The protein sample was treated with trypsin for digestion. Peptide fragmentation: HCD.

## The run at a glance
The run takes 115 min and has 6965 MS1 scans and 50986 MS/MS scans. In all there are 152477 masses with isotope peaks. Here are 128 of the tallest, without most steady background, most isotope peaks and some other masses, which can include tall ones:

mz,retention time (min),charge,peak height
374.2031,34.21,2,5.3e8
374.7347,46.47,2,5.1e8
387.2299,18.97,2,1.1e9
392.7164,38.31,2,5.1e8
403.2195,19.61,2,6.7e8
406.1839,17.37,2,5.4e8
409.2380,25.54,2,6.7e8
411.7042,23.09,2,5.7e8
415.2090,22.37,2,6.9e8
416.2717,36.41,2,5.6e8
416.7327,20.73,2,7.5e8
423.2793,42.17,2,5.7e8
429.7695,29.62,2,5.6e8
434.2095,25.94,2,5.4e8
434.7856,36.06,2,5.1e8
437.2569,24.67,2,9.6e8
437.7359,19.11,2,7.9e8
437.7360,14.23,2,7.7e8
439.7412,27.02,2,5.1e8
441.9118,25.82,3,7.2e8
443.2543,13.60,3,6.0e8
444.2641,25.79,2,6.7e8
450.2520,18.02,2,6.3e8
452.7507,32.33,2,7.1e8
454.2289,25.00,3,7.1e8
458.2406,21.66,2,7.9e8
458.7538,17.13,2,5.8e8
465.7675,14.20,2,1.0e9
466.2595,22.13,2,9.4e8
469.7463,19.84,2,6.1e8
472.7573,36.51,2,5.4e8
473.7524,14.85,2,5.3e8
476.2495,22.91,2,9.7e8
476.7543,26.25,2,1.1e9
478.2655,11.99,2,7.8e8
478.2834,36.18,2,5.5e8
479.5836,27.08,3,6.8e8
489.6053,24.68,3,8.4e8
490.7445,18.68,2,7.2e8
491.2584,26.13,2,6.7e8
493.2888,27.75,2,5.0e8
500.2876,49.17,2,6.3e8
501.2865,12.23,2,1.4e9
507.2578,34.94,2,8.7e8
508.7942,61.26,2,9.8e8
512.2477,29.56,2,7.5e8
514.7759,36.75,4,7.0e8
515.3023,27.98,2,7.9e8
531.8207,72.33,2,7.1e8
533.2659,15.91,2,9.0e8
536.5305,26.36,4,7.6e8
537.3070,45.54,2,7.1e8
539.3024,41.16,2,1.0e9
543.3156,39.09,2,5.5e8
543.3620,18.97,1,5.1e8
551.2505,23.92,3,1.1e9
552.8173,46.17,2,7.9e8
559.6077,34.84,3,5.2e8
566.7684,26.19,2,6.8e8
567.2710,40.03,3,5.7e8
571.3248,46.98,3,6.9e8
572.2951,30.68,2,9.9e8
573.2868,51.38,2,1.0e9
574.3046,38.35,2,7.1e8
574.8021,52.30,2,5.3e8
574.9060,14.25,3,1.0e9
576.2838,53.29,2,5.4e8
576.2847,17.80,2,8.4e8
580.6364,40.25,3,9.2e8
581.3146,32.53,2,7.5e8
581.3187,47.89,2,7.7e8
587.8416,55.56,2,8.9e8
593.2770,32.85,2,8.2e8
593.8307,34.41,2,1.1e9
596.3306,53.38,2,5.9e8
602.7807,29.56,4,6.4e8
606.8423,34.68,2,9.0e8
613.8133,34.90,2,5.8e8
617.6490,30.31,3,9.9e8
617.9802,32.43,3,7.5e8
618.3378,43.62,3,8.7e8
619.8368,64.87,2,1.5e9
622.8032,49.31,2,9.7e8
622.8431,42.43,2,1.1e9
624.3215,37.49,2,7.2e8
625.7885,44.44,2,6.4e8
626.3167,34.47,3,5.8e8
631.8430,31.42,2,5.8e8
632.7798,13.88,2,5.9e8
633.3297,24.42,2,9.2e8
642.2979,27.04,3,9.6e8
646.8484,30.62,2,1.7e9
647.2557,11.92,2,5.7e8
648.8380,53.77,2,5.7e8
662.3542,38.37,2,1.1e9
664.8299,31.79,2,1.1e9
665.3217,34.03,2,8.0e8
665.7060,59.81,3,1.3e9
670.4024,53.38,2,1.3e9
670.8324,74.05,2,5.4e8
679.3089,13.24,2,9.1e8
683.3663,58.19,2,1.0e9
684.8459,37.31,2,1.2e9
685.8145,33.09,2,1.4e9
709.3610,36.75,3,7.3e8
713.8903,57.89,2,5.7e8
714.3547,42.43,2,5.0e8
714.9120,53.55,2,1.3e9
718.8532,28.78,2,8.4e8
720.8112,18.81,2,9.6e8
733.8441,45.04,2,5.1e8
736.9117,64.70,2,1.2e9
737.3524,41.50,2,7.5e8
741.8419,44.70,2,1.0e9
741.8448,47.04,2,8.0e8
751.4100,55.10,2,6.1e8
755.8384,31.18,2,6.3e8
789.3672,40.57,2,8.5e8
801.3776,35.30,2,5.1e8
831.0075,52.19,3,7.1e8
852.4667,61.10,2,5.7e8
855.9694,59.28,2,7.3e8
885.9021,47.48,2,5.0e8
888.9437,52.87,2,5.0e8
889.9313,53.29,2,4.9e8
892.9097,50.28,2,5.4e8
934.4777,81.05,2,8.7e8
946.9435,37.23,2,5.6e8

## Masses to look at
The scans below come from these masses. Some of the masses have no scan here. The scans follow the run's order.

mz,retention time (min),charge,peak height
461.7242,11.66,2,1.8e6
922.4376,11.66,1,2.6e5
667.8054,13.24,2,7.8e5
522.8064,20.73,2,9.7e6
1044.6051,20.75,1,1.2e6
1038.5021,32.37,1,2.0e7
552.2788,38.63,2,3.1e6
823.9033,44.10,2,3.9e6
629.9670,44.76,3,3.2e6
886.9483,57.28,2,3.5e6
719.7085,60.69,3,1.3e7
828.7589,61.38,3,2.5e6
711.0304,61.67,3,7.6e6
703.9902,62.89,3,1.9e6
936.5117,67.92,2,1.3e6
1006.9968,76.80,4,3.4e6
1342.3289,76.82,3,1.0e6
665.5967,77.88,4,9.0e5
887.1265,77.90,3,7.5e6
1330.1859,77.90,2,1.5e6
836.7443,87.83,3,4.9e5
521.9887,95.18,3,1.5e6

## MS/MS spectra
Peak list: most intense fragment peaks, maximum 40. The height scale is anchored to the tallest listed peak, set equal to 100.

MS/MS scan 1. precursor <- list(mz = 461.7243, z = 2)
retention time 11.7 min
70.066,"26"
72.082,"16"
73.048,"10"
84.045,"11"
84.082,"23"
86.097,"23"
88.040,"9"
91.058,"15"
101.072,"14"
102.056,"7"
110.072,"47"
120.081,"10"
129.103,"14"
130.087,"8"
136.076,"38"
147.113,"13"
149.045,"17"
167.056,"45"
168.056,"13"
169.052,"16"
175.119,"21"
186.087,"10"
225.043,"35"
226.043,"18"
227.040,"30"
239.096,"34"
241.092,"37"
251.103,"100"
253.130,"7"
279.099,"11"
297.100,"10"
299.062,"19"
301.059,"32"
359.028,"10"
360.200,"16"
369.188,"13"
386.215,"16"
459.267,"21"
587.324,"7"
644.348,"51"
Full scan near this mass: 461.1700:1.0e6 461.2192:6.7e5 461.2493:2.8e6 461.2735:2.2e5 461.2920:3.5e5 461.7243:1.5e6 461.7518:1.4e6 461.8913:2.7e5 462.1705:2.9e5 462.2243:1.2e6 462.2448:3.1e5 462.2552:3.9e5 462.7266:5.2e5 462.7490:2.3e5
Interpreted peaks: y1 +R = 175.119 | y3 +QG = 360.200 | y4 +V = 459.267 | y5 +Q = 587.324 | y6 +G = 644.348 | b2 +DY = 279.099 | a1 = 88.040 | a2 = 251.103 | immonium V = 72.082 | immonium Q-NH3 = 84.045 | immonium Q = 101.072 | immonium Y = 136.076
Best match: DYGQVQGR (secure)

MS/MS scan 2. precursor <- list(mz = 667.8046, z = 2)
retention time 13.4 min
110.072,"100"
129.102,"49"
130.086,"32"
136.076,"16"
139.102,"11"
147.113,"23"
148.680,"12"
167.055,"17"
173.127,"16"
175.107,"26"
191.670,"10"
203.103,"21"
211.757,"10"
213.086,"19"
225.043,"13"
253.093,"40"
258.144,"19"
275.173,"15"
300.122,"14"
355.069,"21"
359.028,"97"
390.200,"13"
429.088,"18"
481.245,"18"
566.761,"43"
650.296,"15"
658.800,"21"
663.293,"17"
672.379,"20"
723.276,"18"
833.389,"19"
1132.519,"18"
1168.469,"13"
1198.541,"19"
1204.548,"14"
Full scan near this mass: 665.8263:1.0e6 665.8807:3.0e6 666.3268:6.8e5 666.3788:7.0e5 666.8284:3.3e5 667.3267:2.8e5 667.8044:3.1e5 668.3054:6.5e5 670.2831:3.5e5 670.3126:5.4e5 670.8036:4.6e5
Interpreted peaks: y1 +K = 147.113 | y2 +Q = 275.173 | y3 +D = 390.200 | y6 +GTD = 663.293 | y11 = 1132.519 | y11++ = 566.761 | b2 +TT = 203.103 | y1-H2O = 129.102 | y1-NH3 = 130.086 | y2-NH3 = 258.144 | a2 = 175.107 | p-H2O++ = 658.800 | internal PDS = 300.122
Best match: TTPDSGLGTDDQK (probable)

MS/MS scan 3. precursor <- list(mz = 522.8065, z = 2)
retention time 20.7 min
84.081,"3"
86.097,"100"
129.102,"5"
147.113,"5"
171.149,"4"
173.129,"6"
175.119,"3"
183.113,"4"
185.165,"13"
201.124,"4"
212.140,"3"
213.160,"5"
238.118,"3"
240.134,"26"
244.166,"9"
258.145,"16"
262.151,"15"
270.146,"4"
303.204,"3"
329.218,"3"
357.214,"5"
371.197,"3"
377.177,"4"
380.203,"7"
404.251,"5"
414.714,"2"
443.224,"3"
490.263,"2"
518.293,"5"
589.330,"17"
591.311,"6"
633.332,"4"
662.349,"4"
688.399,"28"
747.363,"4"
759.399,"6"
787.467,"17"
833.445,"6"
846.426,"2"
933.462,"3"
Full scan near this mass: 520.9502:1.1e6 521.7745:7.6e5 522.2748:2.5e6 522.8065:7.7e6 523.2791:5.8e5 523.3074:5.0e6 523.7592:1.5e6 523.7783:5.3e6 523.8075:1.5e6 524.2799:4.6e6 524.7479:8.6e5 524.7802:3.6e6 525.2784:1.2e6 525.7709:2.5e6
Interpreted peaks: y1 +K = 147.113 | y3 +GV = 303.204 | y4 +T = 404.251 | y5 +N = 518.293 | y6 +A = 589.330 | y7 +V = 688.399 | y8 +V = 787.467 | b3 +GSI = 258.145 | b4 +V = 357.214 | y1-H2O = 129.102 | b3-H2O = 240.134 | a4 = 329.218 | internal SI-CO = 173.129 | internal SI-H2O = 183.113 | internal IV-CO = 185.165 | internal SI = 201.124 | internal IV = 213.160 | immonium K-NH3 = 84.081 | immonium L/I = 86.097
Best match: GSIVVANTGVK (secure)

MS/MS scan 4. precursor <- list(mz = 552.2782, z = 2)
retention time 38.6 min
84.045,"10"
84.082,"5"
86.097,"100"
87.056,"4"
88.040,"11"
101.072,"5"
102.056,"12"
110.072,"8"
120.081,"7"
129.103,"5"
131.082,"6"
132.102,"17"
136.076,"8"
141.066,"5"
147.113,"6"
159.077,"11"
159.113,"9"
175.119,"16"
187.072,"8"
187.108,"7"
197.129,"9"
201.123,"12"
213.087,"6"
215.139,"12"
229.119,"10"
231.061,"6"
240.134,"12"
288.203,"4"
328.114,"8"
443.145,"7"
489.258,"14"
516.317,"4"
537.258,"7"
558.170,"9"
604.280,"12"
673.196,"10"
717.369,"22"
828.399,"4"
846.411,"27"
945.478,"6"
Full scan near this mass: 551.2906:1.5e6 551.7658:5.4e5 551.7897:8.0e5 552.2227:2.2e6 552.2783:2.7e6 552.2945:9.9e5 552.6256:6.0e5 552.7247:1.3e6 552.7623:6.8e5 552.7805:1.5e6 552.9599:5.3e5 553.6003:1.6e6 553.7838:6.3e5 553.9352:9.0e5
Interpreted peaks: y1 +R = 175.119 | y3 +QW = 489.258 | y4 +D = 604.280 | y5 +L = 717.369 | y6 +E = 846.411 | y7 +V = 945.478 | b2 +AS = 159.077 | y6-H2O = 828.399 | b2-H2O = 141.066 | b3-H2O = 240.134 | a2 = 131.082 | internal SV-CO = 159.113 | internal SV = 187.108 | internal VE-CO = 201.123 | internal VE = 229.119 | immonium E-H2O = 84.045 | immonium L/I = 86.097 | immonium D = 88.040 | immonium Q = 101.072 | immonium E = 102.056
Best match: ASVELDQWR (secure)

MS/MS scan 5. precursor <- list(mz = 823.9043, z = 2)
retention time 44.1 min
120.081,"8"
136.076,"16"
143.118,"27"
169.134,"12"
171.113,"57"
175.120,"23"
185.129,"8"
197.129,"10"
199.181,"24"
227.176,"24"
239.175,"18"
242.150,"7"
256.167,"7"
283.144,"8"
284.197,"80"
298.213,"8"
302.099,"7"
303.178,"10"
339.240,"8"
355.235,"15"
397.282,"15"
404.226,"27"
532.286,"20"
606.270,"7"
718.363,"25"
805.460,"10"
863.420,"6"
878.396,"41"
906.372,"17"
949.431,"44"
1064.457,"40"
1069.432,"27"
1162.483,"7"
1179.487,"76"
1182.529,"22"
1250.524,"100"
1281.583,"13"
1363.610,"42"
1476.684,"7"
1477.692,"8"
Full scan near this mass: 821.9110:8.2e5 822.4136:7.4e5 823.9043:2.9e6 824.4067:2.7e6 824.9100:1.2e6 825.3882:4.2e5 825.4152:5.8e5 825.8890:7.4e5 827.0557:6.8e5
Interpreted peaks: y1 +R = 175.120 | y2 +Q = 303.178 | y3 +T = 404.226 | y4 +Q = 532.286 | y5 +W = 718.363 | y6 +C(+57.02) = 878.396 | y7 +A = 949.431 | y8 +D = 1064.457 | y9 +D = 1179.487 | y10 +A = 1250.524 | y11 +L = 1363.610 | y12 +I = 1476.684 | b2 +AV = 171.113 | b3 +I = 284.197 | b4 +L = 397.282 | a2 = 143.118 | internal LA = 185.129 | internal IL-CO = 199.181 | internal IL = 227.176 | internal ILA = 298.213 | internal ADD = 302.099 | y12 13C = 1477.692
Best match: AVILADDAC(+57.02)WQTQR (secure)

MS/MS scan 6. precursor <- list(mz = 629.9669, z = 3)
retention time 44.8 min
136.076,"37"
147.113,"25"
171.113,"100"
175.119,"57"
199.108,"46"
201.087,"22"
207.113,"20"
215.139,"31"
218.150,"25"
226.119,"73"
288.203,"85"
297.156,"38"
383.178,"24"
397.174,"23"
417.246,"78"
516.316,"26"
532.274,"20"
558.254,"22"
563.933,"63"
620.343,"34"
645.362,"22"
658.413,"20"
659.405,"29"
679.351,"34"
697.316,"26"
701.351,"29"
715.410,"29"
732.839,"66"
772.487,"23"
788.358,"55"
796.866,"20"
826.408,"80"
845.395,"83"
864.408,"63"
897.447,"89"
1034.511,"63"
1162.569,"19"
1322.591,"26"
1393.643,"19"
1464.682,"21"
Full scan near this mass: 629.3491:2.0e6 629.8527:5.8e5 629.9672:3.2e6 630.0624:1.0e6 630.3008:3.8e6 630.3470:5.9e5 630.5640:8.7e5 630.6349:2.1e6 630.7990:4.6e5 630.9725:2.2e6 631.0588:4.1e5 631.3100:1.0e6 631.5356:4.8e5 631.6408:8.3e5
Interpreted peaks: y1 +R = 175.119 | y2 +L = 288.203 | y3 +E = 417.246 | y4 +D = 532.274 | y5 +F = 679.351 | y6 +F = 826.408 | y7 +A = 897.447 | y8 +H = 1034.511 | y9 +Q = 1162.569 | y10 +C(+57.02) = 1322.591 | y11 +A = 1393.643 | y11++ = 697.316 | y12 +A = 1464.682 | y12++ = 732.839 | y13++ +Q = 796.866 | y14++ +P = 845.395 | y14+++ = 563.933 | b2 +PT = 199.108 | y13-NH3++ = 788.358 | a2 = 171.113 | internal PQ = 226.119 | internal PQA = 297.156
Best match: PTPQAAC(+57.02)QHAFFDELR (secure)

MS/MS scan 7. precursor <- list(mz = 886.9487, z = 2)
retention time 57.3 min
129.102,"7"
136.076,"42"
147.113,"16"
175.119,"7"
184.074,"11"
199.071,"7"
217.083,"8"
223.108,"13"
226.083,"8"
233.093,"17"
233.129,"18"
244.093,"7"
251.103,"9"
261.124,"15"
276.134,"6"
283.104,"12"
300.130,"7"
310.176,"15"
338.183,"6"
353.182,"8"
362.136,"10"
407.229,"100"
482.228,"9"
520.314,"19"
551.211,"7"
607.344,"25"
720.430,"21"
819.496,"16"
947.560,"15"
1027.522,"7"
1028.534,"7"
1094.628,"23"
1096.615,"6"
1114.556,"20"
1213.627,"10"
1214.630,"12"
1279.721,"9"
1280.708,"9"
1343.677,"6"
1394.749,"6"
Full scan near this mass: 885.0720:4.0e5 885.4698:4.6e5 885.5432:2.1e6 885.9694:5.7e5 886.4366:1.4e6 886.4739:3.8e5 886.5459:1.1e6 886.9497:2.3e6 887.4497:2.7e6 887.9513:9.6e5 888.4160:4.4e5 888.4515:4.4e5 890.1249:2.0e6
Interpreted peaks: y1 +K = 147.113 | y2 +Y = 310.176 | y3 +P = 407.229 | y4 +L = 520.314 | y5 +S = 607.344 | y6 +L = 720.430 | y7 +V = 819.496 | y8 +Q = 947.560 | y9 +F = 1094.628 | b2 +YS = 251.103 | b5 +ENG = 551.211 | y1-H2O = 129.102 | b2-H2O = 233.093 | b3-H2O = 362.136 | a2 = 223.108 | internal SE-H2O = 199.071 | internal SE = 217.083 | internal EN-H2O = 226.083 | internal PY-CO = 233.129 | internal EN = 244.093 | internal PY = 261.124 | internal QF = 276.134 | internal NGQ = 300.130 | immonium Y = 136.076
Best match: YSENGQFQVLSLPYK (secure)

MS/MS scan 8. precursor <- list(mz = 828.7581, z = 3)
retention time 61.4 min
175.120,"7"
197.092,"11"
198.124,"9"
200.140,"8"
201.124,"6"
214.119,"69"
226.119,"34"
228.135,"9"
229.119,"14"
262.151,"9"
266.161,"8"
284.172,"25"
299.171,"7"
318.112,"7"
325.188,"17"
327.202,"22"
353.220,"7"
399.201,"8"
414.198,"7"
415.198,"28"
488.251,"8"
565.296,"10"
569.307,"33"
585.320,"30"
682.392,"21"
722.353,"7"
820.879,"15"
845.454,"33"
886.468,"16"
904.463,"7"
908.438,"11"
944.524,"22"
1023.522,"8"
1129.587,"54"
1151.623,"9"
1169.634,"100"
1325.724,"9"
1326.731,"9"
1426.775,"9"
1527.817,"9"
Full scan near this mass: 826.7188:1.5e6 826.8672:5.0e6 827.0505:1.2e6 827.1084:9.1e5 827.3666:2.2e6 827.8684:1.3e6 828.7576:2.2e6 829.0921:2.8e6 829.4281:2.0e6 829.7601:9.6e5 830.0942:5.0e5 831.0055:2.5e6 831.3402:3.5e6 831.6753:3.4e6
Interpreted peaks: y2 +HK = 284.172 | y3 +D = 399.201 | y5 +GL = 569.307 | y6 +I = 682.392 | y7 +Y = 845.454 | y8 +V = 944.524 | y10 +PQ = 1169.634 | y10++ = 585.320 | y12 +GV = 1325.724 | y13 +T = 1426.775 | y14 +T = 1527.817 | b2 +VN = 214.119 | b3 +L = 327.202 | y2-H2O = 266.161 | y10-H2O = 1151.623 | b2-NH3 = 197.092 | internal PQ-CO = 198.124 | internal NL-CO = 200.140 | internal LD-CO = 201.124 | internal PQ = 226.119 | internal NL = 228.135 | internal LD = 229.119 | internal NLA = 299.171 | internal ADM = 318.112 | internal VPQ = 325.188 | internal NLAD = 414.198 | internal ANQT = 415.198 | internal PQVY = 488.251 | y12 13C = 1326.731
Best match: VNLADMANQTTGVPQVYIGLDHK (secure)

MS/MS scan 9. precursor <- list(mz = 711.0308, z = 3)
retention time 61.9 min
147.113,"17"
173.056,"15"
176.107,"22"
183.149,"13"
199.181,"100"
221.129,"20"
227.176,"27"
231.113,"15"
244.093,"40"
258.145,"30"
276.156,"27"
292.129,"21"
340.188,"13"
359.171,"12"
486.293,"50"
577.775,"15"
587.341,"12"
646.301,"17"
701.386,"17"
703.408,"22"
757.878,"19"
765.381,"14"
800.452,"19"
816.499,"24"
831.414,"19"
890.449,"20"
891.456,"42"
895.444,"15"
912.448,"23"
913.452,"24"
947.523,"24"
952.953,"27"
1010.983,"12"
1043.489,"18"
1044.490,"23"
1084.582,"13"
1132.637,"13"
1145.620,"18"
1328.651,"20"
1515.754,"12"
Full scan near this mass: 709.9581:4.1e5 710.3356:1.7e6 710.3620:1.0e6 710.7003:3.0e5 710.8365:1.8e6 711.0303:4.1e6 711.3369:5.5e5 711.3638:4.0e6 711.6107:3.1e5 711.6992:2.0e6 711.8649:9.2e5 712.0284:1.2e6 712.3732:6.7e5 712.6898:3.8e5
Interpreted peaks: y1 +K = 147.113 | y2 +E = 276.156 | y4 +PL = 486.293 | y5 +T = 587.341 | y6 +N = 701.386 | y7 +V = 800.452 | y8 +F = 947.523 | y9 +H = 1084.582 | y11 +DE = 1328.651 | y13++ +SV = 757.878 | y14++ +F = 831.414 | y16++ +GA = 895.444 | y17++ +D = 952.953 | b2 +LL = 227.176 | y2-H2O = 258.145 | a2 = 199.181 | internal DG = 173.056 | internal DGA = 244.093 | internal PLE = 340.188
Best match: LLDGAFSVDEHFVNTPLEK (secure)

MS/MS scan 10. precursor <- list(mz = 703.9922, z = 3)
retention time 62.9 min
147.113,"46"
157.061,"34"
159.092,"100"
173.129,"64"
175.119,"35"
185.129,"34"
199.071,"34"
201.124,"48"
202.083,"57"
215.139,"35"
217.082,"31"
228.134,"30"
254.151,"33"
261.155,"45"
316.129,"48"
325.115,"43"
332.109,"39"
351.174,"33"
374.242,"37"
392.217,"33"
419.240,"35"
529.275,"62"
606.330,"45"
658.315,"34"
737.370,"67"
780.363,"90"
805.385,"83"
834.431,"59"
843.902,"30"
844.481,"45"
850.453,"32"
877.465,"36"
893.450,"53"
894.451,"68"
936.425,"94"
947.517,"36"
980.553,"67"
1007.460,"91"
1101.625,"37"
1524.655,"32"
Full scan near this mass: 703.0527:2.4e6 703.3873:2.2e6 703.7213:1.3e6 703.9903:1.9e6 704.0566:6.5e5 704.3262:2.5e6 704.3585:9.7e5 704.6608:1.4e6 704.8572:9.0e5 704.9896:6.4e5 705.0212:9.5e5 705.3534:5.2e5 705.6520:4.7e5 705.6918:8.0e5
Interpreted peaks: y1 +K = 147.113 | y4 +TGS = 392.217 | y5 +H = 529.275 | y6 +E = 658.315 | y7 +F = 805.385 | y8 +M = 936.425 | y9 +A = 1007.460 | y13 = 1524.655 | b2 +SN = 202.083 | internal TDD = 332.109 | immonium W = 159.092
Best match: SNGTLLTDDWAMFEHTGSK (secure)
Another precursor seems to contribute: ESLNNLMTMLNK/2 at m/z 704.35, with b2 = 217.082 | y2 = 261.155 | y3 = 374.242 | y5 = 606.330 | y6 = 737.370 | y7 = 850.453

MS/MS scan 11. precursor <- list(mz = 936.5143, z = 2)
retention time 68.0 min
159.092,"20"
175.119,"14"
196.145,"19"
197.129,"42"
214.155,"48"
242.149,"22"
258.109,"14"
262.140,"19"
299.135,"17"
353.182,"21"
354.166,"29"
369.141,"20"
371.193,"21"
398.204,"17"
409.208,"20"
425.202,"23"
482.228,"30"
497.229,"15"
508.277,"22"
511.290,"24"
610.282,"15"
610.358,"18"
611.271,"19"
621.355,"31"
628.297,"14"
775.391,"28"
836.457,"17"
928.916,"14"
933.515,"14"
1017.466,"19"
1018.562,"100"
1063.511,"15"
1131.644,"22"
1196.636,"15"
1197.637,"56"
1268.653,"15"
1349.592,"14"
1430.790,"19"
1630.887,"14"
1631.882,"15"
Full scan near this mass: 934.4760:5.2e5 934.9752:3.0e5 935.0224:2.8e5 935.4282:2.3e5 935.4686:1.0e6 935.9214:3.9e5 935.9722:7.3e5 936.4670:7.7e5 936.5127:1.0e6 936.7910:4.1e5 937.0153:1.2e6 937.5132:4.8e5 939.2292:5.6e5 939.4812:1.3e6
Interpreted peaks: y2 +DK = 262.140 | y3 +F = 409.208 | y4 +V = 508.277 | y5 +I = 621.355 | y9 = 1018.562 | y10 +L = 1131.644 | y13 +GEL = 1430.790 | y15 +EA = 1630.887 | b2 +QI = 242.149 | b3 +E = 371.193 | b6 +AGE = 628.297 | b3-H2O = 353.182 | b3-NH3 = 354.166 | b4-NH3 = 425.202 | b5-NH3 = 482.228 | b6-H2O = 610.282 | b6-NH3 = 611.271 | b8-H2O = 836.457 | b9-H2O = 933.515 | a2 = 214.155 | internal EAG = 258.109 | internal PNS = 299.135 | internal PNSV = 398.204 | internal PNSVI = 511.290 | internal PNSVIV = 610.358 | y15 13C = 1631.882
Best match: QIEAGELLPNSVIVFDK (secure)

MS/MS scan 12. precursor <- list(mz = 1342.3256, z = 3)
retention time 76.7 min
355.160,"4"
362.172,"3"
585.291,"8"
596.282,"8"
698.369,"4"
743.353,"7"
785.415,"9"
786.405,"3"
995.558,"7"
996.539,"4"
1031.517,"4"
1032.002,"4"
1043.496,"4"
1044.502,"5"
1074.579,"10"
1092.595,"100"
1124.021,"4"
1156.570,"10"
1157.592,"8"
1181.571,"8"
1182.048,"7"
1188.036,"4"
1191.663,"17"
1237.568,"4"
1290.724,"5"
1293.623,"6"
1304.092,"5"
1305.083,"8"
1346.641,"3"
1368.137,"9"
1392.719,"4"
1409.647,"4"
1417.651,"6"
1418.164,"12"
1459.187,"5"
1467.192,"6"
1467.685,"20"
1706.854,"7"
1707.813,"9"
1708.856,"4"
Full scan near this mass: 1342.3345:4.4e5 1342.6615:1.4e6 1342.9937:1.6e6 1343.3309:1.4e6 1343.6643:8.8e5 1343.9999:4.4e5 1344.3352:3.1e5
Interpreted peaks: y5 = 585.291 | y6 +L = 698.369 | y7 +S = 785.415 | y9 +PI = 995.558 | y10 +P = 1092.595 | y11 +V = 1191.663 | y12 +V = 1290.724 | b3 +(+42.01)-ATF = 362.172 | b5 +PH = 596.282 | b6 +F = 743.353 | b10 = 1043.496 | b11 +I = 1156.570 | b12 +H = 1293.623 | b13 +V = 1392.719 | b16 +GQE = 1706.854 | b20++ = 1124.021 | b21++ +D = 1181.571 | b23++ +MN = 1304.092 | b24++ +Q = 1368.137 | b25++ +V = 1417.651 | b26++ +V = 1467.192 | y10-H2O = 1074.579 | internal QEP = 355.160 | b10 13C = 1044.502 | b25++ 13C = 1418.164
Best match: (+42.01)-ATFPHFGTAAIHVGQEPEQWDMNQVVPPISLSSTYK (secure)

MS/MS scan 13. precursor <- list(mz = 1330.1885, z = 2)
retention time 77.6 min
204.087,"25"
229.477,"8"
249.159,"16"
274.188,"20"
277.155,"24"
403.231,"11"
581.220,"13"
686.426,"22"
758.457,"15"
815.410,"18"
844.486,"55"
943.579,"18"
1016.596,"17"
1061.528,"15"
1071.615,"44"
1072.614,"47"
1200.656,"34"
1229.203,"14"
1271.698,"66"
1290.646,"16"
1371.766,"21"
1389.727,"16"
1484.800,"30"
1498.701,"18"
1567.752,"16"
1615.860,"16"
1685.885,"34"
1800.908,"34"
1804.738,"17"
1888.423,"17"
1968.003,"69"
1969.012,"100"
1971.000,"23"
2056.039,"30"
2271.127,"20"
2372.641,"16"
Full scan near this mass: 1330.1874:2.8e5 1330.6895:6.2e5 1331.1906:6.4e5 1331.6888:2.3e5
Interpreted peaks: y2 +VR = 274.188 | y3 +E = 403.231 | y6 +GLL = 686.426 | y8 +SA = 844.486 | y11 +GAV = 1071.615 | y12 +E = 1200.656 | y13 +A = 1271.698 | y15 +NV = 1484.800 | y20 = 1968.003 | b2 +IY = 277.155 | a2 = 249.159 | y11 13C = 1072.614 | y20 13C = 1969.012
Best match: IYLGGTSPADAENVAEGAVSAGLLEVR (probable)

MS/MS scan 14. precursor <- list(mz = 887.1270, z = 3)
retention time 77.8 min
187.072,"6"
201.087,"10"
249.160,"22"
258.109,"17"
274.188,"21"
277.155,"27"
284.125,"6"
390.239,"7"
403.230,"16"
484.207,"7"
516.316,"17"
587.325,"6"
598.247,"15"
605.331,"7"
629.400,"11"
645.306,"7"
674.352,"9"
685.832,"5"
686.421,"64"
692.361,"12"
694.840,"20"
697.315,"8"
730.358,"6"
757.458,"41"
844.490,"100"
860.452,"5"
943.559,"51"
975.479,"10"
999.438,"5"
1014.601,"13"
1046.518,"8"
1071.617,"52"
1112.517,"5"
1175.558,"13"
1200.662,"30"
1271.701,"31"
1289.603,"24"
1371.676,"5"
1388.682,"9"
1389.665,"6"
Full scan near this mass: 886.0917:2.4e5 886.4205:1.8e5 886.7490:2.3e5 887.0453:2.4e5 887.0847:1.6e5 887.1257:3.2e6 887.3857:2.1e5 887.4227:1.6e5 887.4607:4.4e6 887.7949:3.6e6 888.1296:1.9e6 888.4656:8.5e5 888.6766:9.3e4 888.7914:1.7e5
Same neutral mass as scan 13, in a different charge state and at about the same time. Shared peaks include scan 13's b2, y2, y3, y6, y8, y11, y12 and y13.
Interpreted peaks: y2 +VR = 274.188 | y3 +E = 403.230 | y4 +L = 516.316 | y5 +L = 629.400 | y6 +G = 686.421 | y7 +A = 757.458 | y8 +S = 844.490 | y9 +V = 943.559 | y10 +A = 1014.601 | y11 +G = 1071.617 | y12 +E = 1200.662 | y13 +A = 1271.701 | b2 +IY = 277.155 | b3 +L = 390.239 | b6 +GGT = 605.331 | b7 +S = 692.361 | b9 +PA = 860.452 | b10 +D = 975.479 | b11 +A = 1046.518 | b12 +E = 1175.558 | b13 +N = 1289.603 | b14 +V = 1388.682 | b6-H2O = 587.325 | b7-H2O = 674.352 | a2 = 249.160 | internal AD = 187.072 | internal AE = 201.087 | internal ADA = 258.109 | internal PAD = 284.125 | internal PADAE = 484.207 | internal PADAEN = 598.247
Best match: IYLGGTSPADAENVAEGAVSAGLLEVR (secure)

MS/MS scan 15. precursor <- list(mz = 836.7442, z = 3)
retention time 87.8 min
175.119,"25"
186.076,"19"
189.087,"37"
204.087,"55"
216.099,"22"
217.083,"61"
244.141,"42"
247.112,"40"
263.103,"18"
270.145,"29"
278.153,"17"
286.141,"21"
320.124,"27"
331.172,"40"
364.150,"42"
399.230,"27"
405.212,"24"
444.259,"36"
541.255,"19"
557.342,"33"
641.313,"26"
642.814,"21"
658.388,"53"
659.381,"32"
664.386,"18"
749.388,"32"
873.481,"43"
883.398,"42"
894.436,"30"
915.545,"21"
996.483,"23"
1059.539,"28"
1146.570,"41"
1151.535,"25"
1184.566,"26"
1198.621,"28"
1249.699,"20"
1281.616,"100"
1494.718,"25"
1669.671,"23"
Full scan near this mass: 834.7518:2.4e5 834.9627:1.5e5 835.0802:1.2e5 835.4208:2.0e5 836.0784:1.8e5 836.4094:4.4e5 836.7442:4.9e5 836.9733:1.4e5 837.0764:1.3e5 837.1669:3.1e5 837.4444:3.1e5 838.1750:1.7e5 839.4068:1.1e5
Interpreted peaks: y2 +MK = 278.153 | y7 = 883.398 | y8 +L = 996.483 | y10 +ST = 1184.566 | y11 +P = 1281.616 | y11++ = 641.313 | b2 +SE = 217.083 | b3 +F = 364.150 | a2 = 189.087 | internal PST = 286.141
Best match: SEFLSSLFSNLPSTLNAQEYMK picked at isotope +2 (uncertain) or SEFLSSLFSN(+0.98)LPSTLNAQEYMK picked at isotope +1 (uncertain)
The extra dalton could be deamidation or an isotope peak.

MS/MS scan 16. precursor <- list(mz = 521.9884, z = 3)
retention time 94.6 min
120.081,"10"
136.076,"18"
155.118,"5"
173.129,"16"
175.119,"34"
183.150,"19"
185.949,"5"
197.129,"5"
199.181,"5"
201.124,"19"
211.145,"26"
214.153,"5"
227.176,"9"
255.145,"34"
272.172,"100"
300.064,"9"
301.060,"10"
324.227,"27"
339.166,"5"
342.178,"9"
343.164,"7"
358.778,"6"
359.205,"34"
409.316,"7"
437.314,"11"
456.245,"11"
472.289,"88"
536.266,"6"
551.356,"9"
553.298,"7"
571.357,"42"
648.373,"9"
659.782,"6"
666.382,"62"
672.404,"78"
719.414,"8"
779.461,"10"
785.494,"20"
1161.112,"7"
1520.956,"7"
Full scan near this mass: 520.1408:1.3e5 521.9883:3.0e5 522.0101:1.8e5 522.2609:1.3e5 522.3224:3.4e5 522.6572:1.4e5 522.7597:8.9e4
Interpreted peaks: nothing assigned
Best match: unidentified

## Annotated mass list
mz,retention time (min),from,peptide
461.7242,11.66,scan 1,DYGQVQGR
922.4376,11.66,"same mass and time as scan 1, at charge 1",DYGQVQGR
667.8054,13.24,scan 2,TTPDSGLGTDDQK
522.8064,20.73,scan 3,GSIVVANTGVK
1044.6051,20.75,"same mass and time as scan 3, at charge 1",GSIVVANTGVK
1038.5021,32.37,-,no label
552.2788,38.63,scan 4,ASVELDQWR
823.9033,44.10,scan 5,AVILADDAC(+57.02)WQTQR
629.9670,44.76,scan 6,PTPQAAC(+57.02)QHAFFDELR
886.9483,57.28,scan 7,YSENGQFQVLSLPYK
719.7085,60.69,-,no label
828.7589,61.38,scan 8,VNLADMANQTTGVPQVYIGLDHK
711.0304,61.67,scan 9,LLDGAFSVDEHFVNTPLEK
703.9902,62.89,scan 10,SNGTLLTDDWAMFEHTGSK
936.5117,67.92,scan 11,QIEAGELLPNSVIVFDK
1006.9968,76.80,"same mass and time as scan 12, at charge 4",(+42.01)-ATFPHFGTAAIHVGQEPEQWDMNQVVPPISLSSTYK
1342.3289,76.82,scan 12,(+42.01)-ATFPHFGTAAIHVGQEPEQWDMNQVVPPISLSSTYK
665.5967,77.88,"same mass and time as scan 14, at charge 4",IYLGGTSPADAENVAEGAVSAGLLEVR
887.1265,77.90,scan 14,IYLGGTSPADAENVAEGAVSAGLLEVR
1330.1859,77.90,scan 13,IYLGGTSPADAENVAEGAVSAGLLEVR
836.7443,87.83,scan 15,SEFLSSLFSNLPSTLNAQEYMK picked at isotope +2 (uncertain)
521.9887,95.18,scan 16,no label